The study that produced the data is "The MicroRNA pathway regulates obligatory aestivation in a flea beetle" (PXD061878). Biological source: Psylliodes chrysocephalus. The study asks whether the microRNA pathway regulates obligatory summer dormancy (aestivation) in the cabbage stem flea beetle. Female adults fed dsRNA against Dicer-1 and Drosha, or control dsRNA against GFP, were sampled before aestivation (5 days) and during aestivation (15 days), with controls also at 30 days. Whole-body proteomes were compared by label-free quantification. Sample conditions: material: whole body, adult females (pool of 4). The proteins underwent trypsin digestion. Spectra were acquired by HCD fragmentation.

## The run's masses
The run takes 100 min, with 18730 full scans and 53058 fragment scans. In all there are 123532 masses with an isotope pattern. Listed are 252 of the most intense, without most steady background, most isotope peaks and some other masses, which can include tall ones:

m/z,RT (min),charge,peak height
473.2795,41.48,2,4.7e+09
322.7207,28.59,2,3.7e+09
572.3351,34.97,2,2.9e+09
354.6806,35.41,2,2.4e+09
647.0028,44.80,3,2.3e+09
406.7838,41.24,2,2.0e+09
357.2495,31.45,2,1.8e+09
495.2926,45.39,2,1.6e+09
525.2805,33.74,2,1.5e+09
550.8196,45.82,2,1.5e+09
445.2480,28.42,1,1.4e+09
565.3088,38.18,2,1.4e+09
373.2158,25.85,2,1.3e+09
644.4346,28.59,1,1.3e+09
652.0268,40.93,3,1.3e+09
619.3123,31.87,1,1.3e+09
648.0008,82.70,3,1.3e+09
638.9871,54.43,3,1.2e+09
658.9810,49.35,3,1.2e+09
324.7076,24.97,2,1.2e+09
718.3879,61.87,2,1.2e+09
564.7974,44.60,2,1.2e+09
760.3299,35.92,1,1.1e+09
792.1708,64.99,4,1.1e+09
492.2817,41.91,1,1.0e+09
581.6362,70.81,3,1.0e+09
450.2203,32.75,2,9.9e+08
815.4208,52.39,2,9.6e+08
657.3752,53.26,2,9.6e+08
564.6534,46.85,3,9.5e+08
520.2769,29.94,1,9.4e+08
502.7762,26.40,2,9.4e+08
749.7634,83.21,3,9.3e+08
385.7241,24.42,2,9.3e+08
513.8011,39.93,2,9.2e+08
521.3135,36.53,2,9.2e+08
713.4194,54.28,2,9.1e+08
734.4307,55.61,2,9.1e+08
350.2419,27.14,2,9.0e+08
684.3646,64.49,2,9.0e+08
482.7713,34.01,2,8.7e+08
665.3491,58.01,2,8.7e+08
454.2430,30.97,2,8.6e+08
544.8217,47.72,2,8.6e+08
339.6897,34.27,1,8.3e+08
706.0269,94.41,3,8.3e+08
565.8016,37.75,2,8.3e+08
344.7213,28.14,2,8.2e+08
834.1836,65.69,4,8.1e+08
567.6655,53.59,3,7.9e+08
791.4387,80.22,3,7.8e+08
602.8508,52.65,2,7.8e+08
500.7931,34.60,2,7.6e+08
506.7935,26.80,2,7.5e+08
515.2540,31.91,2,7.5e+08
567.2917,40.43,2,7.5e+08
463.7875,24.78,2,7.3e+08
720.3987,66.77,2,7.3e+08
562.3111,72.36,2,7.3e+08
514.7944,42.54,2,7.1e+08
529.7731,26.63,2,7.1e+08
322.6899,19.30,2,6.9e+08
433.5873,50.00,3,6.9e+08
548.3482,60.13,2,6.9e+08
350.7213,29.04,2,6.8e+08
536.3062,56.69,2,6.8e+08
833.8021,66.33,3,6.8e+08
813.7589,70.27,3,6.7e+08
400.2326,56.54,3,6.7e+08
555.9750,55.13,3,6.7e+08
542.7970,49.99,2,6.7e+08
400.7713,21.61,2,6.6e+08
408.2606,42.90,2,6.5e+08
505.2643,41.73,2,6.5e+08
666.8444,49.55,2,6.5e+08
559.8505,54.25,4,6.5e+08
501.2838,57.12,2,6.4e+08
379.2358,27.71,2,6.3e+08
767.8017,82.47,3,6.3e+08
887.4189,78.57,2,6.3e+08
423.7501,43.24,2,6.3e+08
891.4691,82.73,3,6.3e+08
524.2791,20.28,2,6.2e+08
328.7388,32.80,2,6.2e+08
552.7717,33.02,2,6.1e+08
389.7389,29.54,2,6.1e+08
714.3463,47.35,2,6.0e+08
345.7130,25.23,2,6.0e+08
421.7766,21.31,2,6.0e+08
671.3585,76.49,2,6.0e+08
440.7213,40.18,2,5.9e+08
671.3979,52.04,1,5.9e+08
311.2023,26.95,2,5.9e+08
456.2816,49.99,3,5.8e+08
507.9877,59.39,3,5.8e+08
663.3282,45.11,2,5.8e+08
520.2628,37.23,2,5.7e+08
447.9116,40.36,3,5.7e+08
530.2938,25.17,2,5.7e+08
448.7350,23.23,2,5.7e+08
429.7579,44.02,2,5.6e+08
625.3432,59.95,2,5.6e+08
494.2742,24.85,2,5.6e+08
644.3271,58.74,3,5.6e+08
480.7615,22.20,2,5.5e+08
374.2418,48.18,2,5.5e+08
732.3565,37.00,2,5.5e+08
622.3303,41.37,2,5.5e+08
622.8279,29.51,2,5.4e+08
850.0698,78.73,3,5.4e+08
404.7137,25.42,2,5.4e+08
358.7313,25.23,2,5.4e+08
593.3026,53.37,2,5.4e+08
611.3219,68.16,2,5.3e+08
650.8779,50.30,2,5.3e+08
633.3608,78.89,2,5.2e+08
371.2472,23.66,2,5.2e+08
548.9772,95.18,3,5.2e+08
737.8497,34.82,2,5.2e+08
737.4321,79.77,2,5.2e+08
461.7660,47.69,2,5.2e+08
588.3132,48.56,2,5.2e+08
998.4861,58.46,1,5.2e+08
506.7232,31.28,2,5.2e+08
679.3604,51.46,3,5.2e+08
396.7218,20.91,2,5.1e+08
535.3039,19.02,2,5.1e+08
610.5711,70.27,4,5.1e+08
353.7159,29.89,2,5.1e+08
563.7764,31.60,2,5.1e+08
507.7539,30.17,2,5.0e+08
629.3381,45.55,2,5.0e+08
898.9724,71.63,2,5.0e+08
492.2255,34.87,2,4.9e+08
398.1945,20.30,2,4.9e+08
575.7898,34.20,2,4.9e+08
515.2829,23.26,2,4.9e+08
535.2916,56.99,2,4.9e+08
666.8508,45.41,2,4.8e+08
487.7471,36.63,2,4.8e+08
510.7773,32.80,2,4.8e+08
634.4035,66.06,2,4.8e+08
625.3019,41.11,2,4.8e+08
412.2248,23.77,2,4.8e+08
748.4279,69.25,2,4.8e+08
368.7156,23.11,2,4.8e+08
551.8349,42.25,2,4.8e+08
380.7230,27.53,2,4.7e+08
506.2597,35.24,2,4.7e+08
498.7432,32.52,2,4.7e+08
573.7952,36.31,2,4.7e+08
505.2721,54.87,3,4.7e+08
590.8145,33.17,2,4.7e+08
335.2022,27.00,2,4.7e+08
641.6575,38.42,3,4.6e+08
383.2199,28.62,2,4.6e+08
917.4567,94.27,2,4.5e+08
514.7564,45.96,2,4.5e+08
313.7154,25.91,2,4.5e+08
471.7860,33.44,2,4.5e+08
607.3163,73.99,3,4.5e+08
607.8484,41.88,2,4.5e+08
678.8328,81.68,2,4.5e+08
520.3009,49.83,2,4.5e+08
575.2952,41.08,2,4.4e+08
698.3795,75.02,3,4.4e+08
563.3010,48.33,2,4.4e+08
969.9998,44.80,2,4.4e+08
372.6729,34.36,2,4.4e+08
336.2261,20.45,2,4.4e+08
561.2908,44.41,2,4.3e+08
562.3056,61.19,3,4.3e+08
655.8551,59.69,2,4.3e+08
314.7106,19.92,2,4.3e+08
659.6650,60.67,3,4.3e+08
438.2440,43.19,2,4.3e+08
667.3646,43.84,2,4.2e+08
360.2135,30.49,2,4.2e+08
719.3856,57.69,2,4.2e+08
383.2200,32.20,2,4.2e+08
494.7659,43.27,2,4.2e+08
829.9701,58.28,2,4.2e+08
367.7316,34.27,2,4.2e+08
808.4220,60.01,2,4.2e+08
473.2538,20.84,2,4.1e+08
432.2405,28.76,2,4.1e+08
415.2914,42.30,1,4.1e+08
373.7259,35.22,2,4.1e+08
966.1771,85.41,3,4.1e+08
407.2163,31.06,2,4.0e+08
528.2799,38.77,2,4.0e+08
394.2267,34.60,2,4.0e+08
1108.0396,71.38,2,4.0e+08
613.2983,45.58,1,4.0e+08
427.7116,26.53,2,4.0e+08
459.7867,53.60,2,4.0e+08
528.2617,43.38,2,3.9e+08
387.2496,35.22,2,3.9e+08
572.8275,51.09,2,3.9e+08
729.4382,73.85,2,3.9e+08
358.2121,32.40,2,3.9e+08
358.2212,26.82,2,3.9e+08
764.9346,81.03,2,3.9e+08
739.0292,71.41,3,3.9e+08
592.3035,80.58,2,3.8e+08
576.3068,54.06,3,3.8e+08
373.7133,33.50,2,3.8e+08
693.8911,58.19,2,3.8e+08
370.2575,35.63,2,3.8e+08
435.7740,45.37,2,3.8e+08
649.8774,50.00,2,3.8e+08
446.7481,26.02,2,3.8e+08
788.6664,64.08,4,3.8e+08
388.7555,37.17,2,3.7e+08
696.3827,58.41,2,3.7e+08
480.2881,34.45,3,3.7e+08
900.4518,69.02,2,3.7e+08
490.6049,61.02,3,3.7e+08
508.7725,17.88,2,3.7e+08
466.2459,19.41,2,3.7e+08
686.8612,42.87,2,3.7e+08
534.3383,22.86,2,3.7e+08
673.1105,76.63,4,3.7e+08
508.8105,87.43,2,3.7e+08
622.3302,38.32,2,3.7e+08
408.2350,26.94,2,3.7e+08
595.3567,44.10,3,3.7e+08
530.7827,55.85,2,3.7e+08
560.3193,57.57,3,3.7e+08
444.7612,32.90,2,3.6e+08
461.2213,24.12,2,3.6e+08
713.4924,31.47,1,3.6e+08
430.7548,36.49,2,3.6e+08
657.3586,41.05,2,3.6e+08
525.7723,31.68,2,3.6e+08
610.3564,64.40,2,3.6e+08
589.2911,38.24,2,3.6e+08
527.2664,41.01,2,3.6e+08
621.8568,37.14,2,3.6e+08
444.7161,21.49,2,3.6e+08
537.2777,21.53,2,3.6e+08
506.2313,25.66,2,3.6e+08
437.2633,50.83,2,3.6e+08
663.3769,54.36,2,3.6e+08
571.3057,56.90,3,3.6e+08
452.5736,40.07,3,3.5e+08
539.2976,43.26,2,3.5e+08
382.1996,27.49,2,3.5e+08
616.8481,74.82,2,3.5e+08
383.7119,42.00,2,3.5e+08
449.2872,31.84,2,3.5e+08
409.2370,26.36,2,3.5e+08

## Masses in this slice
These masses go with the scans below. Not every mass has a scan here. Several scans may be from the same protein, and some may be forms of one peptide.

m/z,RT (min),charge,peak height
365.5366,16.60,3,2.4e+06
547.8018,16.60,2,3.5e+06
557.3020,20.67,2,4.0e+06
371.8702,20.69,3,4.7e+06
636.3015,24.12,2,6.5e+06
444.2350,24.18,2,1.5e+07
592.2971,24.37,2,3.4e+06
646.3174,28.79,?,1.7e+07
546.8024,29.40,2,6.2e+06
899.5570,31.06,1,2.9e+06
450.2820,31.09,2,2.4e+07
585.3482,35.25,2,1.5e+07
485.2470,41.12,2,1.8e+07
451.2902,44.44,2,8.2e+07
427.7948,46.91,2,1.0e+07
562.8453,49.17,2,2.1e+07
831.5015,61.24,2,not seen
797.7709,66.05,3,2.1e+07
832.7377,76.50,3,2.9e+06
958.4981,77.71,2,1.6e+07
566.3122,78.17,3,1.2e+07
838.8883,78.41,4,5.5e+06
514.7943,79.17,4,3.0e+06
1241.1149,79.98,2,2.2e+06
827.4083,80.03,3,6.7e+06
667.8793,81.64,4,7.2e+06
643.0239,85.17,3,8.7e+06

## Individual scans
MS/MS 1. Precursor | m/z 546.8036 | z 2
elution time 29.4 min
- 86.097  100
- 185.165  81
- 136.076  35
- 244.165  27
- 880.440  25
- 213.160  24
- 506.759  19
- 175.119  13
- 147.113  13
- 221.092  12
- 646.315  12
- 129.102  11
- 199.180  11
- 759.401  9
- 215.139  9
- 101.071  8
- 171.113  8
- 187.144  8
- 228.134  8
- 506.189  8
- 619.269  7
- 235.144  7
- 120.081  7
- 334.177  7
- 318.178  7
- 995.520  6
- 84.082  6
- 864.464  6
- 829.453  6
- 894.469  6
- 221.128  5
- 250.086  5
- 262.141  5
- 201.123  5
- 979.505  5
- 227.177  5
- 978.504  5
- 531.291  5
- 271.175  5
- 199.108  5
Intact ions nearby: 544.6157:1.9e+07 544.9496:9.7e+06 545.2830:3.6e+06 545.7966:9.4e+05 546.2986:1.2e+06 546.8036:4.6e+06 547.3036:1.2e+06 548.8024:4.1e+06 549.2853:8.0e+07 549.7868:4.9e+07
Putative peptide: LVSGDYTIPK [0.90]
Fragment ions: 147.113 [y1], 244.165 [y2], 880.440 [y8], 979.505 [y9], 213.160 [b2], 129.102 [y1-H2O], 185.165 [a2], 187.144 [int. TI-CO], 215.139 [int. TI], 84.082 [Imm-K-NH3], 86.097 [Imm-L/I], 136.076 [Imm-Y]

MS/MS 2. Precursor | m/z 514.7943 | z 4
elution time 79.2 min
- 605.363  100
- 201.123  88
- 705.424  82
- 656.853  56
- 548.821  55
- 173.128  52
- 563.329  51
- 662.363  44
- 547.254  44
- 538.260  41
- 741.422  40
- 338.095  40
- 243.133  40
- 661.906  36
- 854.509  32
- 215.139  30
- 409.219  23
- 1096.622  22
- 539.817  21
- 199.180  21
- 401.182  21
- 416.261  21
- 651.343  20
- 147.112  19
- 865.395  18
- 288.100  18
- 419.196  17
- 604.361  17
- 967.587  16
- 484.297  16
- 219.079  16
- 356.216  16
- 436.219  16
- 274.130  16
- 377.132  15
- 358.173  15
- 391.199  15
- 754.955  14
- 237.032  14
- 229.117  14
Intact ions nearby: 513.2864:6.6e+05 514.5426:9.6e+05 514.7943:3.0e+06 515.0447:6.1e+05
Putative peptide: MSSLQVSLLEIIHDLTKK with an M+1 precursor [0.99]
Fragment ions: 147.112 [y1], 604.361 [y5], 741.422 [y6], 854.509 [y7], 967.587 [y8], 484.297 [y8++], 1096.622 [y9], 548.821 [y9++], 605.363 [y10++], 661.906 [y11++], 705.424 [y12++], 754.955 [y13++], 219.079 [b2], 419.196 [b4], 547.254 [b5], 539.817 [y9-H2O++], 288.100 [b3-H2O], 401.182 [b4-H2O], 391.199 [a4], 173.128 [int. SL-CO], 201.123 [int. SL], 215.139 [int. LT], 229.117 [int. DL], 243.133 [int. LE], 356.216 [int. LLE]

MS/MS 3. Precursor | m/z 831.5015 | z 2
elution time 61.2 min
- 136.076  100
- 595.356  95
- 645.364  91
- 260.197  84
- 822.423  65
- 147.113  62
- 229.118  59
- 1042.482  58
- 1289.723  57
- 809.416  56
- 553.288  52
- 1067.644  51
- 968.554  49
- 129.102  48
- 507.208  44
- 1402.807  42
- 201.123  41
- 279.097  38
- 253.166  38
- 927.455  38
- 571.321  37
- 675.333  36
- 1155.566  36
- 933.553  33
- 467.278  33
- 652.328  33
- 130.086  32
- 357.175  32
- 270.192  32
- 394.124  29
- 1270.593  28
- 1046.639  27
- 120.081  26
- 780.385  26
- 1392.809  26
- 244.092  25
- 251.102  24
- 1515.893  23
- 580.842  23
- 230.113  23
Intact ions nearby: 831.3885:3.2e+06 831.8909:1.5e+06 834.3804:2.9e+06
Putative peptide: IRPLDGPLAINEILK [0.99]
Fragment ions: 147.113 [y1], 260.197 [y2], 1067.644 [y10], 1392.809 [y13], 270.192 [b2], 595.356 [b5], 933.553 [b9], 467.278 [b9++], 1046.639 [b10], 580.842 [b11++], 1289.723 [b12], 645.364 [b12++], 1402.807 [b13], 1515.893 [b14], 129.102 [y1-H2O], 130.086 [y1-NH3], 253.166 [b2-NH3], 201.123 [int. LD-CO], 229.118 [int. LD], 244.092 [int. NE], 357.175 [int. INE]

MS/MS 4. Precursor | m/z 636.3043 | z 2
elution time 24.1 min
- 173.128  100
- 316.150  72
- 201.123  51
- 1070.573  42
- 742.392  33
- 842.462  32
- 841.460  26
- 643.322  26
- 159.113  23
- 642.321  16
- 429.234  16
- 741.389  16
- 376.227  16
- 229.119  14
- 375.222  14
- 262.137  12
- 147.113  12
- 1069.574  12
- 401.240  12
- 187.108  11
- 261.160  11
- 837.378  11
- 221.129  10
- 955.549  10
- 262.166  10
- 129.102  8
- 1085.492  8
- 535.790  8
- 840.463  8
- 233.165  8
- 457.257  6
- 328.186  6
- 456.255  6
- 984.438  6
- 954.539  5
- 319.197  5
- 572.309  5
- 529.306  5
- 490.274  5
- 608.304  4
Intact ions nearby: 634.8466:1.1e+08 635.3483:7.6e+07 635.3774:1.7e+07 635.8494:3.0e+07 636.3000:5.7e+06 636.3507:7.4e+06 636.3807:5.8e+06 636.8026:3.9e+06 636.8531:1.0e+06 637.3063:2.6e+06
Putative peptide: SVTFNDTTQMK [0.90]
Fragment ions: 147.113 [y1], 608.304 [y5], 837.378 [y7], 984.438 [y8], 1085.492 [y9], 187.108 [b2], 129.102 [y1-H2O], 159.113 [a2]

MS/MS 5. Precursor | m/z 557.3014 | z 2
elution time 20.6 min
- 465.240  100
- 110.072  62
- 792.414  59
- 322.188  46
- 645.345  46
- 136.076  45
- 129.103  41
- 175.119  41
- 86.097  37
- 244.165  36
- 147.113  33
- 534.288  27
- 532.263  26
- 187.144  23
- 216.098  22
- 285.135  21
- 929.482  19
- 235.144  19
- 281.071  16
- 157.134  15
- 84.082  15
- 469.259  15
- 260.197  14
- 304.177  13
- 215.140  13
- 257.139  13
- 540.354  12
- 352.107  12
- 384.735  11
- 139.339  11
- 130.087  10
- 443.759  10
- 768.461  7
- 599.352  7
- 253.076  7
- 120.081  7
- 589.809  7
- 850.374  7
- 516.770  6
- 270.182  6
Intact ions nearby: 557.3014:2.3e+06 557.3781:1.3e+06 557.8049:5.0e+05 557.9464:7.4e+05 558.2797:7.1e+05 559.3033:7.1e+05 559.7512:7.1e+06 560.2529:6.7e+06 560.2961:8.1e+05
Putative peptide: AIHFIGHYR [0.90]
Fragment ions: 175.119 [y1], 532.263 [y4], 645.345 [y5], 792.414 [y6], 929.482 [y7], 465.240 [y7++], 322.188 [b3], 469.259 [b4], 304.177 [b3-H2O], 157.134 [a2], 257.139 [int. HF-CO], 285.135 [int. HF], 86.097 [Imm-L/I], 110.072 [Imm-H], 120.081 [Imm-F], 136.076 [Imm-Y]

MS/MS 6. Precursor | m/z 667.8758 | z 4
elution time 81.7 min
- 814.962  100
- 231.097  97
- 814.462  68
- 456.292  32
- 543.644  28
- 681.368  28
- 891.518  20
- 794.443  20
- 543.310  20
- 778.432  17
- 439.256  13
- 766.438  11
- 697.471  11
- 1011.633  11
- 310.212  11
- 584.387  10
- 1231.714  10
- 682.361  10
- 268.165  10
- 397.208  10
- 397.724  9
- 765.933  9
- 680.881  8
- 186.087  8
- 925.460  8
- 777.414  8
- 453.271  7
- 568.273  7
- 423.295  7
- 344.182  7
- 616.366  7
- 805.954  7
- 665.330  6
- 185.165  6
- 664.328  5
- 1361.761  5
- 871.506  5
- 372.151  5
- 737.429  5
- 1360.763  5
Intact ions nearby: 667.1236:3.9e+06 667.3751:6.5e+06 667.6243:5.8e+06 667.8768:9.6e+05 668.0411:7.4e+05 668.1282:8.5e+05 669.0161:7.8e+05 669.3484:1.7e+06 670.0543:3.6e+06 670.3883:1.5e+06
Putative peptide: none found

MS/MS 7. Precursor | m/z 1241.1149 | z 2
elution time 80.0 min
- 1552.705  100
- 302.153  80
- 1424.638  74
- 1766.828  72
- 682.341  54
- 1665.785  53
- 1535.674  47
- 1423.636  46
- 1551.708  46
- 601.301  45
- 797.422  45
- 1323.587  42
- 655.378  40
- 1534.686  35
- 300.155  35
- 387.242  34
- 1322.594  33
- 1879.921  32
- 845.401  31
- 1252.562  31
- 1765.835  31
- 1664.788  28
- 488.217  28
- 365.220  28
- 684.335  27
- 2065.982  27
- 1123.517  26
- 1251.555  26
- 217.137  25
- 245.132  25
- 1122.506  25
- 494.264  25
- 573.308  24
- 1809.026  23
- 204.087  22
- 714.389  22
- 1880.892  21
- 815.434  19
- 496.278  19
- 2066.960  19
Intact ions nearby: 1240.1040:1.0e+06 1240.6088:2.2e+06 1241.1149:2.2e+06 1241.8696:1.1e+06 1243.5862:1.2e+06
Putative peptide: IMGIGELTIQTAENYYSTEFAK with an M+2 precursor [0.98]
Fragment ions: 365.220 [y3], 494.264 [y4], 682.341 [y6], 845.401 [y7], 1122.506 [y9], 1251.555 [y10], 1322.594 [y11], 1423.636 [y12], 1551.708 [y13], 1664.788 [y14], 1765.835 [y15], 245.132 [b2], 302.153 [b3], 601.301 [b6], 714.389 [b7], 815.434 [b8], 1534.686 [y13-NH3], 797.422 [b8-H2O], 217.137 [a2], 573.308 [a6], 300.155 [int. IGE], 1123.517 [y9 isotope], 1252.562 [y10 isotope], 1323.587 [y11 isotope], 1424.638 [y12 isotope], 1552.705 [y13 isotope], 1665.785 [y14 isotope], 1766.828 [y15 isotope]

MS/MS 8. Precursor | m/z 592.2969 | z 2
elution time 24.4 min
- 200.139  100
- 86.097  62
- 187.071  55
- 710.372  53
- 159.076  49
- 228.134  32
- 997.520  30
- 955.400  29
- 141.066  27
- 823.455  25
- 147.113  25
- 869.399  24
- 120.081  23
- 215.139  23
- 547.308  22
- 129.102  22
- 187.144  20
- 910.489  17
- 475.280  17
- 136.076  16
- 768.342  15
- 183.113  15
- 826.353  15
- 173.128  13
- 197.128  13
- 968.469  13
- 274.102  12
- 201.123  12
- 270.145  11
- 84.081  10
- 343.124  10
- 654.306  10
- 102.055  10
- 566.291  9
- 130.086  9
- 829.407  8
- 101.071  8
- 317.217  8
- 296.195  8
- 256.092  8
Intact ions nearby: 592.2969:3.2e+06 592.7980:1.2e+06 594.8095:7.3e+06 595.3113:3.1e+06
Putative peptide: GESSLYTEAVK [0.99]
Fragment ions: 147.113 [y1], 317.217 [y3], 547.308 [y5], 710.372 [y6], 823.455 [y7], 910.489 [y8], 997.520 [y9], 187.071 [b2], 274.102 [b3], 129.102 [y1-H2O], 130.086 [y1-NH3], 256.092 [b3-H2O], 343.124 [b4-H2O], 159.076 [a2], 173.128 [int. SL-CO], 183.113 [int. SL-H2O], 201.123 [int. SL], 84.081 [Imm-K-NH3], 86.097 [Imm-L/I], 102.055 [Imm-E], 136.076 [Imm-Y]

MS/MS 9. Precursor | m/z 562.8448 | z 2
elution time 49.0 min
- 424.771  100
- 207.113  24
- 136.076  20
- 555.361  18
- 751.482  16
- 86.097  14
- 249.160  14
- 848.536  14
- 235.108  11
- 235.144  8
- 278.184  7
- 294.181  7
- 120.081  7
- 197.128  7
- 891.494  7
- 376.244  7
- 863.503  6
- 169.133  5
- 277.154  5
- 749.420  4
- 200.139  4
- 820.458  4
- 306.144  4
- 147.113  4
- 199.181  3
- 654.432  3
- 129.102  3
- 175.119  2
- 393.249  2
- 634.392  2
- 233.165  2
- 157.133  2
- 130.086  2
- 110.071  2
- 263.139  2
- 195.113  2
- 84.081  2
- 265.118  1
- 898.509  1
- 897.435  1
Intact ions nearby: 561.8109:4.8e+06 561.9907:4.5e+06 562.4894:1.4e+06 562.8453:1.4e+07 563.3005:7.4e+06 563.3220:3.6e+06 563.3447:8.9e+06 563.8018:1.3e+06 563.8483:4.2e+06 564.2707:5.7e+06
Putative peptide: LYPPVPVIAR [0.90]
Fragment ions: 175.119 [y1], 555.361 [y5], 278.184 [y5++], 654.432 [y6], 751.482 [y7], 376.244 [y7++], 848.536 [y8], 424.771 [y8++], 277.154 [b2], 249.160 [a2], 169.133 [int. PV-CO], 195.113 [int. PP], 197.128 [int. PV], 294.181 [int. PPV], 393.249 [int. PVPV], 86.097 [Imm-L/I], 136.076 [Imm-Y]

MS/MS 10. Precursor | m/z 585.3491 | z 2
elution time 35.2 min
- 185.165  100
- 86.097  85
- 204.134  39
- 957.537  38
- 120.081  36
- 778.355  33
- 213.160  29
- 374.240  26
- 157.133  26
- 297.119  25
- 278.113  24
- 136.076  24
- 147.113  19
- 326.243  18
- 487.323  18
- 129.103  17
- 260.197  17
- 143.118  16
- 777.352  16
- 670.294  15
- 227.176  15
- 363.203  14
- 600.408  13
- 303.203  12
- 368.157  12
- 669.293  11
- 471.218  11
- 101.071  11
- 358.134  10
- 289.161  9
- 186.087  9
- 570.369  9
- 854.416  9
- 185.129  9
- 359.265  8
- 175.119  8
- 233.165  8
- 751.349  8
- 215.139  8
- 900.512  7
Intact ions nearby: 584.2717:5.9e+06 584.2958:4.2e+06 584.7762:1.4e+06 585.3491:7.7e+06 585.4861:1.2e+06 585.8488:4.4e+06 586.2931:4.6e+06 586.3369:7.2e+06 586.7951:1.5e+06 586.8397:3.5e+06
Putative peptide: LVDNQIIAVGK [0.99]
Fragment ions: 147.113 [y1], 204.134 [y2], 303.203 [y3], 374.240 [y4], 487.323 [y5], 600.408 [y6], 957.537 [y9], 213.160 [b2], 129.103 [y1-H2O], 185.165 [a2], 157.133 [int. IA-CO], 185.129 [int. IA], 227.176 [int. II], 358.134 [int. DNQ], 471.218 [int. DNQI], 86.097 [Imm-L/I], 101.071 [Imm-Q]

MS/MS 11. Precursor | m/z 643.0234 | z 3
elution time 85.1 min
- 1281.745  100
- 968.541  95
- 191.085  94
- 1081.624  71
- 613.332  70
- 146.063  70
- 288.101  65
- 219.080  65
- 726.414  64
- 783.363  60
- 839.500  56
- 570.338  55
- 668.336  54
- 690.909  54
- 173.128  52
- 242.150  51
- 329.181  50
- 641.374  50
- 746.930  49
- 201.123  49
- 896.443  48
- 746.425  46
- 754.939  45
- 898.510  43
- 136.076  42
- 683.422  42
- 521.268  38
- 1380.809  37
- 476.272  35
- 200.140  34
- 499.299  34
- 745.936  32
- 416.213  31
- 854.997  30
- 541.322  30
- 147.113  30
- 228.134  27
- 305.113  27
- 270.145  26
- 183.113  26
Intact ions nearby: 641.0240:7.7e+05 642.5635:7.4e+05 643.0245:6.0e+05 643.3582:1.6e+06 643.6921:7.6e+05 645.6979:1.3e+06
Putative peptide: MSSLQVSLLEIIHDLTK [0.99]
Fragment ions: 147.113 [y1], 476.272 [y4], 613.332 [y5], 726.414 [y6], 839.500 [y7], 968.541 [y8], 1081.624 [y9], 541.322 [y9++], 1281.745 [y11], 641.374 [y11++], 1380.809 [y12], 690.909 [y12++], 754.939 [y13++], 854.997 [y15++], 898.510 [y16++], 219.080 [b2], 745.936 [y13-H2O++], 746.425 [y13-NH3++], 288.101 [b3-H2O], 191.085 [a2], 173.128 [int. SL-CO], 183.113 [int. SL-H2O], 200.140 [int. QV-CO], 201.123 [int. SL], 228.134 [int. QV], 242.150 [int. LQ], 329.181 [int. SLQ], 416.213 [int. SSLQ], 746.930 [y13-NH3++ isotope]

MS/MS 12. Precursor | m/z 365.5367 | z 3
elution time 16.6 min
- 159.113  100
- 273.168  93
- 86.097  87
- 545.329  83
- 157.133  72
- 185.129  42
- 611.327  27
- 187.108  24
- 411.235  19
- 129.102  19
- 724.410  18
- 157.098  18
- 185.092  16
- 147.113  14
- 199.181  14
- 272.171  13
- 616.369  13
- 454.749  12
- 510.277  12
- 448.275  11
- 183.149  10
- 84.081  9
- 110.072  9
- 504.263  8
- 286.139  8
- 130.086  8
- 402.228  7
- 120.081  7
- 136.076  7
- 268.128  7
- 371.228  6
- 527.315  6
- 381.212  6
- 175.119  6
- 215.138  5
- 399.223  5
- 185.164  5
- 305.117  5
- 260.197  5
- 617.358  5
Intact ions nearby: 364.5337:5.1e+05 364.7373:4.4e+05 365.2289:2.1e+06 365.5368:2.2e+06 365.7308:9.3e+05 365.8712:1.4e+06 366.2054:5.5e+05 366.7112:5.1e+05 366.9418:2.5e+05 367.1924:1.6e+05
Putative peptide: SVSPLTTHPR [0.99]
Fragment ions: 175.119 [y1], 272.171 [y2], 510.277 [y4], 611.327 [y5], 724.410 [y6], 411.235 [y7++], 454.749 [y8++], 187.108 [b2], 402.228 [y7-H2O++], 159.113 [a2], 399.223 [int. SPLT], 86.097 [Imm-L/I], 110.072 [Imm-H]

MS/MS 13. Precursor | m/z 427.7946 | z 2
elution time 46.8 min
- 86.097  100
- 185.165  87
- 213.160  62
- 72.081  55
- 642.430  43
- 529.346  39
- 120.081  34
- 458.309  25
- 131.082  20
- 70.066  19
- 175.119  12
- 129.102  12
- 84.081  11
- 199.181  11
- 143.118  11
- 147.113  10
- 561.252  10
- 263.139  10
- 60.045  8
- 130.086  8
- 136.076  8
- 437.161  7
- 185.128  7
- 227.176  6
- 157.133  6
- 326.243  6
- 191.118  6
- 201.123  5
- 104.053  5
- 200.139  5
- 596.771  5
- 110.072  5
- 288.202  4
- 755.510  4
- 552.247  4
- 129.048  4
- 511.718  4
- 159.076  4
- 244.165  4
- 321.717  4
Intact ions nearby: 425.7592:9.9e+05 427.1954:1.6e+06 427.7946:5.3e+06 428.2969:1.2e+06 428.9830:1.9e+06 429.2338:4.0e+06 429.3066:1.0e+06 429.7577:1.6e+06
Putative peptide: VLLAGIIR [0.99]
Fragment ions: 175.119 [y1], 288.202 [y2], 458.309 [y4], 529.346 [y5], 642.430 [y6], 321.717 [y6++], 755.510 [y7], 213.160 [b2], 326.243 [b3], 185.165 [a2], 157.133 [int. LA-CO], 185.128 [int. LA], 199.181 [int. LL-CO], 227.176 [int. LL], 72.081 [Imm-V], 86.097 [Imm-L/I]

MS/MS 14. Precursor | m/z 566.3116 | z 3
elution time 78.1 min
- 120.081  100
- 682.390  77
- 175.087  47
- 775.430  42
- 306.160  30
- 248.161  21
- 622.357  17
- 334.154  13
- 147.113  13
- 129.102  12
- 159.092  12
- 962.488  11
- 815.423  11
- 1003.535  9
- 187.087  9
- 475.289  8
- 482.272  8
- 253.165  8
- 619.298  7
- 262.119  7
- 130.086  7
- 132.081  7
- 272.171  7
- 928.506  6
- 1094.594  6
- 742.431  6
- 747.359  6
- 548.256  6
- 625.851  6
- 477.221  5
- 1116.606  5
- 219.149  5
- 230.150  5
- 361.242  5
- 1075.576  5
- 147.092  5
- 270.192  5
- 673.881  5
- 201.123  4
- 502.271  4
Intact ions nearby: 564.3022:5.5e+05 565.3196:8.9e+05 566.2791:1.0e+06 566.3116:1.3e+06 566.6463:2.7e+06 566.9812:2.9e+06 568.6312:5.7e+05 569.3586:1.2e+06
Putative peptide: FWLRPDFIFNLTK [0.99]
Fragment ions: 147.113 [y1], 248.161 [y2], 361.242 [y3], 475.289 [y4], 622.357 [y5], 1094.594 [y9], 625.851 [y10++], 682.390 [y11++], 775.430 [y12++], 334.154 [b2], 815.423 [b6], 962.488 [b7], 1075.576 [b8], 129.102 [y1-H2O], 130.086 [y1-NH3], 230.150 [y2-H2O], 673.881 [y11-NH3++], 306.160 [a2], 262.119 [int. FN], 270.192 [int. LR], 482.272 [int. LRPD], 120.081 [Imm-F], 159.092 [Imm-W]

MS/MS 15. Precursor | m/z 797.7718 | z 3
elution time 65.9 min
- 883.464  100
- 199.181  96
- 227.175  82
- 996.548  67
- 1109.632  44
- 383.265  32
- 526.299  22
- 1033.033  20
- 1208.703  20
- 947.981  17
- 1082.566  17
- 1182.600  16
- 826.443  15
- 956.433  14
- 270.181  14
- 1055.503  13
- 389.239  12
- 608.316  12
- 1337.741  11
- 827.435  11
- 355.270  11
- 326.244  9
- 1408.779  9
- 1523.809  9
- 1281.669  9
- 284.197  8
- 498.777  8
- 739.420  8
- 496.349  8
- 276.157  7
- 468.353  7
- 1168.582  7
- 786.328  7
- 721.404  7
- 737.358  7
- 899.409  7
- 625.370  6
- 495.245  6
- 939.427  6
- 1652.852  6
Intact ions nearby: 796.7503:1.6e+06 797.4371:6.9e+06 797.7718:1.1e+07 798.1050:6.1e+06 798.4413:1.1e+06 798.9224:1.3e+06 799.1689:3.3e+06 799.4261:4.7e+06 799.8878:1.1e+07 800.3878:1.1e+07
Putative peptide: LIVGIGNAEDAEVILGSNVHLEK with an M+1 precursor [0.99]
Fragment ions: 276.157 [y2], 389.239 [y3], 526.299 [y4], 625.370 [y5], 826.443 [y7], 883.464 [y8], 996.548 [y9], 498.777 [y9++], 1109.632 [y10], 1208.703 [y11], 1337.741 [y12], 1408.779 [y13], 1523.809 [y14], 1652.852 [y15], 947.981 [y18++], 1033.033 [y20++], 1082.566 [y21++], 227.175 [b2], 326.244 [b3], 383.265 [b4], 496.349 [b5], 1182.600 [b12], 1281.669 [b13], 721.404 [y6-H2O], 199.181 [a2], 355.270 [a4], 468.353 [a5], 270.181 [int. IVG], 284.197 [int. ILG]

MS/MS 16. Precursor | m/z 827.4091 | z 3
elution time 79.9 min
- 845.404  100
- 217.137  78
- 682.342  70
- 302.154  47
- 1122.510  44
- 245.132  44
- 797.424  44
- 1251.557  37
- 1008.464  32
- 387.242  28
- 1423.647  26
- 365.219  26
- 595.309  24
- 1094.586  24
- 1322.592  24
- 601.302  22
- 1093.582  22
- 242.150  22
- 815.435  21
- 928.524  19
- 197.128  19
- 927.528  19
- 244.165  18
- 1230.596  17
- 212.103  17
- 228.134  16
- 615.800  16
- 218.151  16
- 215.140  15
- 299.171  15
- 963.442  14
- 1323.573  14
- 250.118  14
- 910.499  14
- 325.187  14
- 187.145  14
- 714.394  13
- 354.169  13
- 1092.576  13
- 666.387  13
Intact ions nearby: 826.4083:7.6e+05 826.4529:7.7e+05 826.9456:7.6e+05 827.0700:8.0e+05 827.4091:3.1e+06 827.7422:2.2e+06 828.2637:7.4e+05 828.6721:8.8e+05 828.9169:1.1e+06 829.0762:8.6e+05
Putative peptide: IMGIGELTIQTAENYYSTEFAK with an M+1 precursor [0.99]
Fragment ions: 218.151 [y2], 365.219 [y3], 595.309 [y5], 682.342 [y6], 845.404 [y7], 1008.464 [y8], 1122.510 [y9], 1251.557 [y10], 1322.592 [y11], 1423.647 [y12], 245.132 [b2], 302.154 [b3], 601.302 [b6], 714.394 [b7], 815.435 [b8], 928.524 [b9], 797.424 [b8-H2O], 910.499 [b9-H2O], 217.137 [a2], 187.145 [int. LT-CO], 197.128 [int. LT-H2O], 215.140 [int. LT], 228.134 [int. GIG], 242.150 [int. IQ]

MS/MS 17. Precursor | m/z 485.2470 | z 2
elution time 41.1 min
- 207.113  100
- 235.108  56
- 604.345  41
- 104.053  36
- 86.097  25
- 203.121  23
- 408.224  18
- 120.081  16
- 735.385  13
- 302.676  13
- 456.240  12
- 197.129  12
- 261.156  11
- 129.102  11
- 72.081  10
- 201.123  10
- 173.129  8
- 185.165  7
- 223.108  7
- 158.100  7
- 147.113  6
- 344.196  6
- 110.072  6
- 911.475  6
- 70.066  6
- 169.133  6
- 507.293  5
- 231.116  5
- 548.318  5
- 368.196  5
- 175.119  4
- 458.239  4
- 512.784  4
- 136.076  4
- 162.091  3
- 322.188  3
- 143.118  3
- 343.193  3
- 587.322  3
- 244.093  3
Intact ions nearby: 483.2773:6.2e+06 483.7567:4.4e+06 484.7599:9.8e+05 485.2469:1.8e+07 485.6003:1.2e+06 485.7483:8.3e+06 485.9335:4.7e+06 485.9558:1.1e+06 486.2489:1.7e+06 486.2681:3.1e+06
Putative peptide: SFMPVFNK [0.99]
Fragment ions: 147.113 [y1], 261.156 [y2], 408.224 [y3], 507.293 [y4], 604.345 [y5], 302.676 [y5++], 735.385 [y6], 368.196 [y6++], 235.108 [b2], 129.102 [y1-H2O], 587.322 [y5-NH3], 207.113 [a2], 169.133 [int. PV-CO], 197.129 [int. PV], 344.196 [int. PVF], 458.239 [int. PVFN], 70.066 [Imm-P], 72.081 [Imm-V], 104.053 [Imm-M], 120.081 [Imm-F]

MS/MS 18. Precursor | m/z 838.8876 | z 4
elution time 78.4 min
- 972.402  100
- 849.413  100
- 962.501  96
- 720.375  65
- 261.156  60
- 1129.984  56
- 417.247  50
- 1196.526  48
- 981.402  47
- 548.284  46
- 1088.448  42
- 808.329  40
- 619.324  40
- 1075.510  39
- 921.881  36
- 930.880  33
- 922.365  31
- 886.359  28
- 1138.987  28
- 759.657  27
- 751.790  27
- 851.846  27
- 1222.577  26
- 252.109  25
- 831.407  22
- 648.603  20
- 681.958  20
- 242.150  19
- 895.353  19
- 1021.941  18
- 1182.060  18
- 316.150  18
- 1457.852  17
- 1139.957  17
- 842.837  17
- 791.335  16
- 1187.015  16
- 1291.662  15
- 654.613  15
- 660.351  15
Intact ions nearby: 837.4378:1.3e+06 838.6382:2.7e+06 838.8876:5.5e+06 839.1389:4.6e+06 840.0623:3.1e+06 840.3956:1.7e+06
Putative peptide: NHEGNIFDC[+57.0215]HDYLSSATVDTLLETAMGVNK with an M+1 precursor [0.99]
Fragment ions: 261.156 [y2], 417.247 [y4], 548.284 [y5], 619.324 [y6], 720.375 [y7], 849.413 [y8], 962.501 [y9], 1291.662 [y12], 252.109 [b2], 751.790 [b12++], 808.329 [b13++], 851.846 [b14++], 895.353 [b15++], 930.880 [b16++], 981.402 [b17++], 654.613 [b17+++], 1088.448 [b19++], 1138.987 [b20++], 759.657 [b20+++], 831.407 [y8-H2O], 842.837 [b14-H2O++], 886.359 [b15-H2O++], 921.881 [b16-H2O++], 922.365 [b16-NH3++], 972.402 [b17-H2O++], 1021.941 [b18-H2O++], 1129.984 [b20-H2O++], 1187.015 [b21-NH3++], 316.150 [int. TVD]

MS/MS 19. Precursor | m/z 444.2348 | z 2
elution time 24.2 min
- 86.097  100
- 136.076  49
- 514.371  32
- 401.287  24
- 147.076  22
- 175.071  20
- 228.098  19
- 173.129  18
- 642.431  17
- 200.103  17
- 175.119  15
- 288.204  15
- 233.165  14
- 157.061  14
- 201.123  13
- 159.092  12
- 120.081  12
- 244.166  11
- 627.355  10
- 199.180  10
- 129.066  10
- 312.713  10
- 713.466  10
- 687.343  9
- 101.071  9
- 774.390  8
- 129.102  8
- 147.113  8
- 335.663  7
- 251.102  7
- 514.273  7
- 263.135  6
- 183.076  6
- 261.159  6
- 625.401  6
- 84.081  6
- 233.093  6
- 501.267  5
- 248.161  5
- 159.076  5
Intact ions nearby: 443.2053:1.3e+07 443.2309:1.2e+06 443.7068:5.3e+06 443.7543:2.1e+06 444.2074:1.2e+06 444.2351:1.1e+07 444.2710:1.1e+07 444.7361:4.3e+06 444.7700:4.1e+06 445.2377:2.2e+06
Putative peptide: LSWEQPK [0.98]
Fragment ions: 147.113 [y1], 244.166 [y2], 501.267 [y4], 687.343 [y5], 201.123 [b2], 129.102 [y1-H2O], 335.663 [y5-NH3++], 173.129 [a2], 84.081 [Imm-K-NH3], 86.097 [Imm-L/I], 101.071 [Imm-Q], 159.092 [Imm-W]
Further peaks fit a co-eluting peptide: SSAQIILR [z=2] - 175.071 [b2], 175.119 [y1], 288.204 [y2], 401.287 [y3], 514.371 [y4], 642.431 [y5], 713.466 [y6]

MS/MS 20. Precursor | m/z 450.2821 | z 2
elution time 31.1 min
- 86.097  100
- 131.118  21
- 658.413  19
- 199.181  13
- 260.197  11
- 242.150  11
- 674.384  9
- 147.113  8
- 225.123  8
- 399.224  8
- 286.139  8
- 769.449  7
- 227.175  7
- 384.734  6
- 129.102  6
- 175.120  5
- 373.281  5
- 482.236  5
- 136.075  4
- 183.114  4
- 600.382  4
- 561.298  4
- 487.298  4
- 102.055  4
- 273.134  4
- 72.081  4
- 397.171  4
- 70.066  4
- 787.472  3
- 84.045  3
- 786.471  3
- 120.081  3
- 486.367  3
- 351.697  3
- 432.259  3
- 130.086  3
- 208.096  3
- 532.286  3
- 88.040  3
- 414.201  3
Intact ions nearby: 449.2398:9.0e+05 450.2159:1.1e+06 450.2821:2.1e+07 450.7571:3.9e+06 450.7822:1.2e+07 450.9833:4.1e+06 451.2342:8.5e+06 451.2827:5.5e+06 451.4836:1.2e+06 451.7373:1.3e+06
Putative peptide: LQGDIILK [0.99]
Fragment ions: 147.113 [y1], 260.197 [y2], 373.281 [y3], 486.367 [y4], 658.413 [y6], 786.471 [y7], 242.150 [b2], 414.201 [b4], 129.102 [y1-H2O], 130.086 [y1-NH3], 769.449 [y7-NH3], 384.734 [y7-H2O++], 225.123 [b2-NH3], 397.171 [b4-NH3], 199.181 [int. II-CO], 227.175 [int. II], 286.139 [int. GDI], 399.224 [int. GDII], 84.045 [Imm-Q-NH3], 86.097 [Imm-L/I], 88.040 [Imm-D]

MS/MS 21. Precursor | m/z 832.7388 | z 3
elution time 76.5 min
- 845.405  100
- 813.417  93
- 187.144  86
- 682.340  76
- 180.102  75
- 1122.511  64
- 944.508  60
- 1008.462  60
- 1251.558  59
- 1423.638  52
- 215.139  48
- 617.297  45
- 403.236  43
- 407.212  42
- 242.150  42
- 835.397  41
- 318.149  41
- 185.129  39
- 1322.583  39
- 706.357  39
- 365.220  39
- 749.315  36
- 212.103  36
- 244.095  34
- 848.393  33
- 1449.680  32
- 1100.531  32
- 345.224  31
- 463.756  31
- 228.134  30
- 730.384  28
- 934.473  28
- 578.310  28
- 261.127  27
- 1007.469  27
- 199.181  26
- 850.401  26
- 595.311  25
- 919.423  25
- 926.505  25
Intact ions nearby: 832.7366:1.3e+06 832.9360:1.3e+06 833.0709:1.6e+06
Putative peptide: IM[+15.9949]GIGELTIQTAENYYSTEFAK with an M+1 precursor [0.99]
Fragment ions: 365.220 [y3], 595.311 [y5], 682.340 [y6], 845.405 [y7], 1008.462 [y8], 1122.511 [y9], 1251.558 [y10], 1322.583 [y11], 1423.638 [y12], 261.127 [b2], 318.149 [b3], 617.297 [b6], 730.384 [b7], 944.508 [b9], 813.417 [b8-H2O], 926.505 [b9-H2O], 187.144 [int. LT-CO], 215.139 [int. LT], 228.134 [int. GIG], 242.150 [int. IQ], 244.095 [int. EN]

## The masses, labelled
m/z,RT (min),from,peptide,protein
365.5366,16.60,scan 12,SVSPLTTHPR,Strictosidine synthase conserved region domain-containing protein (A0A9P0D256)
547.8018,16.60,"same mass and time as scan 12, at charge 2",SVSPLTTHPR,Strictosidine synthase conserved region domain-containing protein (A0A9P0D256)
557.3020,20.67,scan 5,AIHFIGHYR,Strictosidine synthase conserved region domain-containing protein (A0A9P0D256)
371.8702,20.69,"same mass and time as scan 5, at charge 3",AIHFIGHYR,Strictosidine synthase conserved region domain-containing protein (A0A9P0D256)
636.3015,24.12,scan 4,SVTFNDTTQMK,Cytochrome P450 (A0A9P0CI13)
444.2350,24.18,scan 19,LSWEQPK,Strictosidine synthase conserved region domain-containing protein (A0A9P0D256)
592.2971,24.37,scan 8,GESSLYTEAVK,Cytochrome P450 (A0A9P0CI13)
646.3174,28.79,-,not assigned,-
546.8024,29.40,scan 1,LVSGDYTIPK,Cytochrome P450 (A0A9P0CI13)
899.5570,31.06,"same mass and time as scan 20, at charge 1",LQGDIILK,Cytochrome P450 (A0A9P0CI13)
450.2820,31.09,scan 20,LQGDIILK,Cytochrome P450 (A0A9P0CI13)
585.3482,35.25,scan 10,LVDNQIIAVGK,Strictosidine synthase conserved region domain-containing protein (A0A9P0D256)
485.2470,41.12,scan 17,SFMPVFNK,Cytochrome P450 (A0A9P0CI13)
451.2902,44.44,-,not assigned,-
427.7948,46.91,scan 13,VLLAGIIR,Cytochrome P450 (A0A9P0CI13)
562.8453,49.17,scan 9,LYPPVPVIAR,Cytochrome P450 (A0A9P0CI13)
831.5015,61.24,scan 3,IRPLDGPLAINEILK,Strictosidine synthase conserved region domain-containing protein (A0A9P0D256)
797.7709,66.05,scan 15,LIVGIGNAEDAEVILGSNVHLEK with an M+1 precursor,Cytochrome P450 (A0A9P0CI13)
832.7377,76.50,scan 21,IM[+15.9949]GIGELTIQTAENYYSTEFAK with an M+1 precursor,Strictosidine synthase conserved region domain-containing protein (A0A9P0D256)
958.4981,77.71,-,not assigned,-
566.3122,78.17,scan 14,FWLRPDFIFNLTK,Cytochrome P450 (A0A9P0CI13)
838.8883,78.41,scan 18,NHEGNIFDC[+57.0215]HDYLSSATVDTLLETAMGVNK with an M+1 precursor,Cytochrome P450 (A0A9P0CI13)
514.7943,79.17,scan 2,MSSLQVSLLEIIHDLTKK with an M+1 precursor,Cytochrome P450 (A0A9P0CI13)
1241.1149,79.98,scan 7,IMGIGELTIQTAENYYSTEFAK with an M+2 precursor,Strictosidine synthase conserved region domain-containing protein (A0A9P0D256)
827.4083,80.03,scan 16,IMGIGELTIQTAENYYSTEFAK with an M+1 precursor,Strictosidine synthase conserved region domain-containing protein (A0A9P0D256)
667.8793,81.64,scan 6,not assigned,-
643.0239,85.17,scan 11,MSSLQVSLLEIIHDLTK,Cytochrome P450 (A0A9P0CI13)

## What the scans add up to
- Scans 1, 2, 4, 8, 9, 11, 13, 14, 15, 17, 18 and 20: 12 peptides of Cytochrome P450 (PSYICH_LOCUS4892, A0A9P0CI13). These scans cover residues 100-122, 163-170, 181-210, 238-268, 284-294, 405-415, 427-436, 444-453, 517-524 and 539-546 of its 559 residues.
- Scans 3, 5, 7, 10, 12, 16, 19 and 21: 6 peptides of Strictosidine synthase conserved region domain-containing protein (PSYICH_LOCUS11366, A0A9P0D256). These scans cover residues 42-56, 91-101, 312-333, 335-353 and 407-413 of its 615 residues.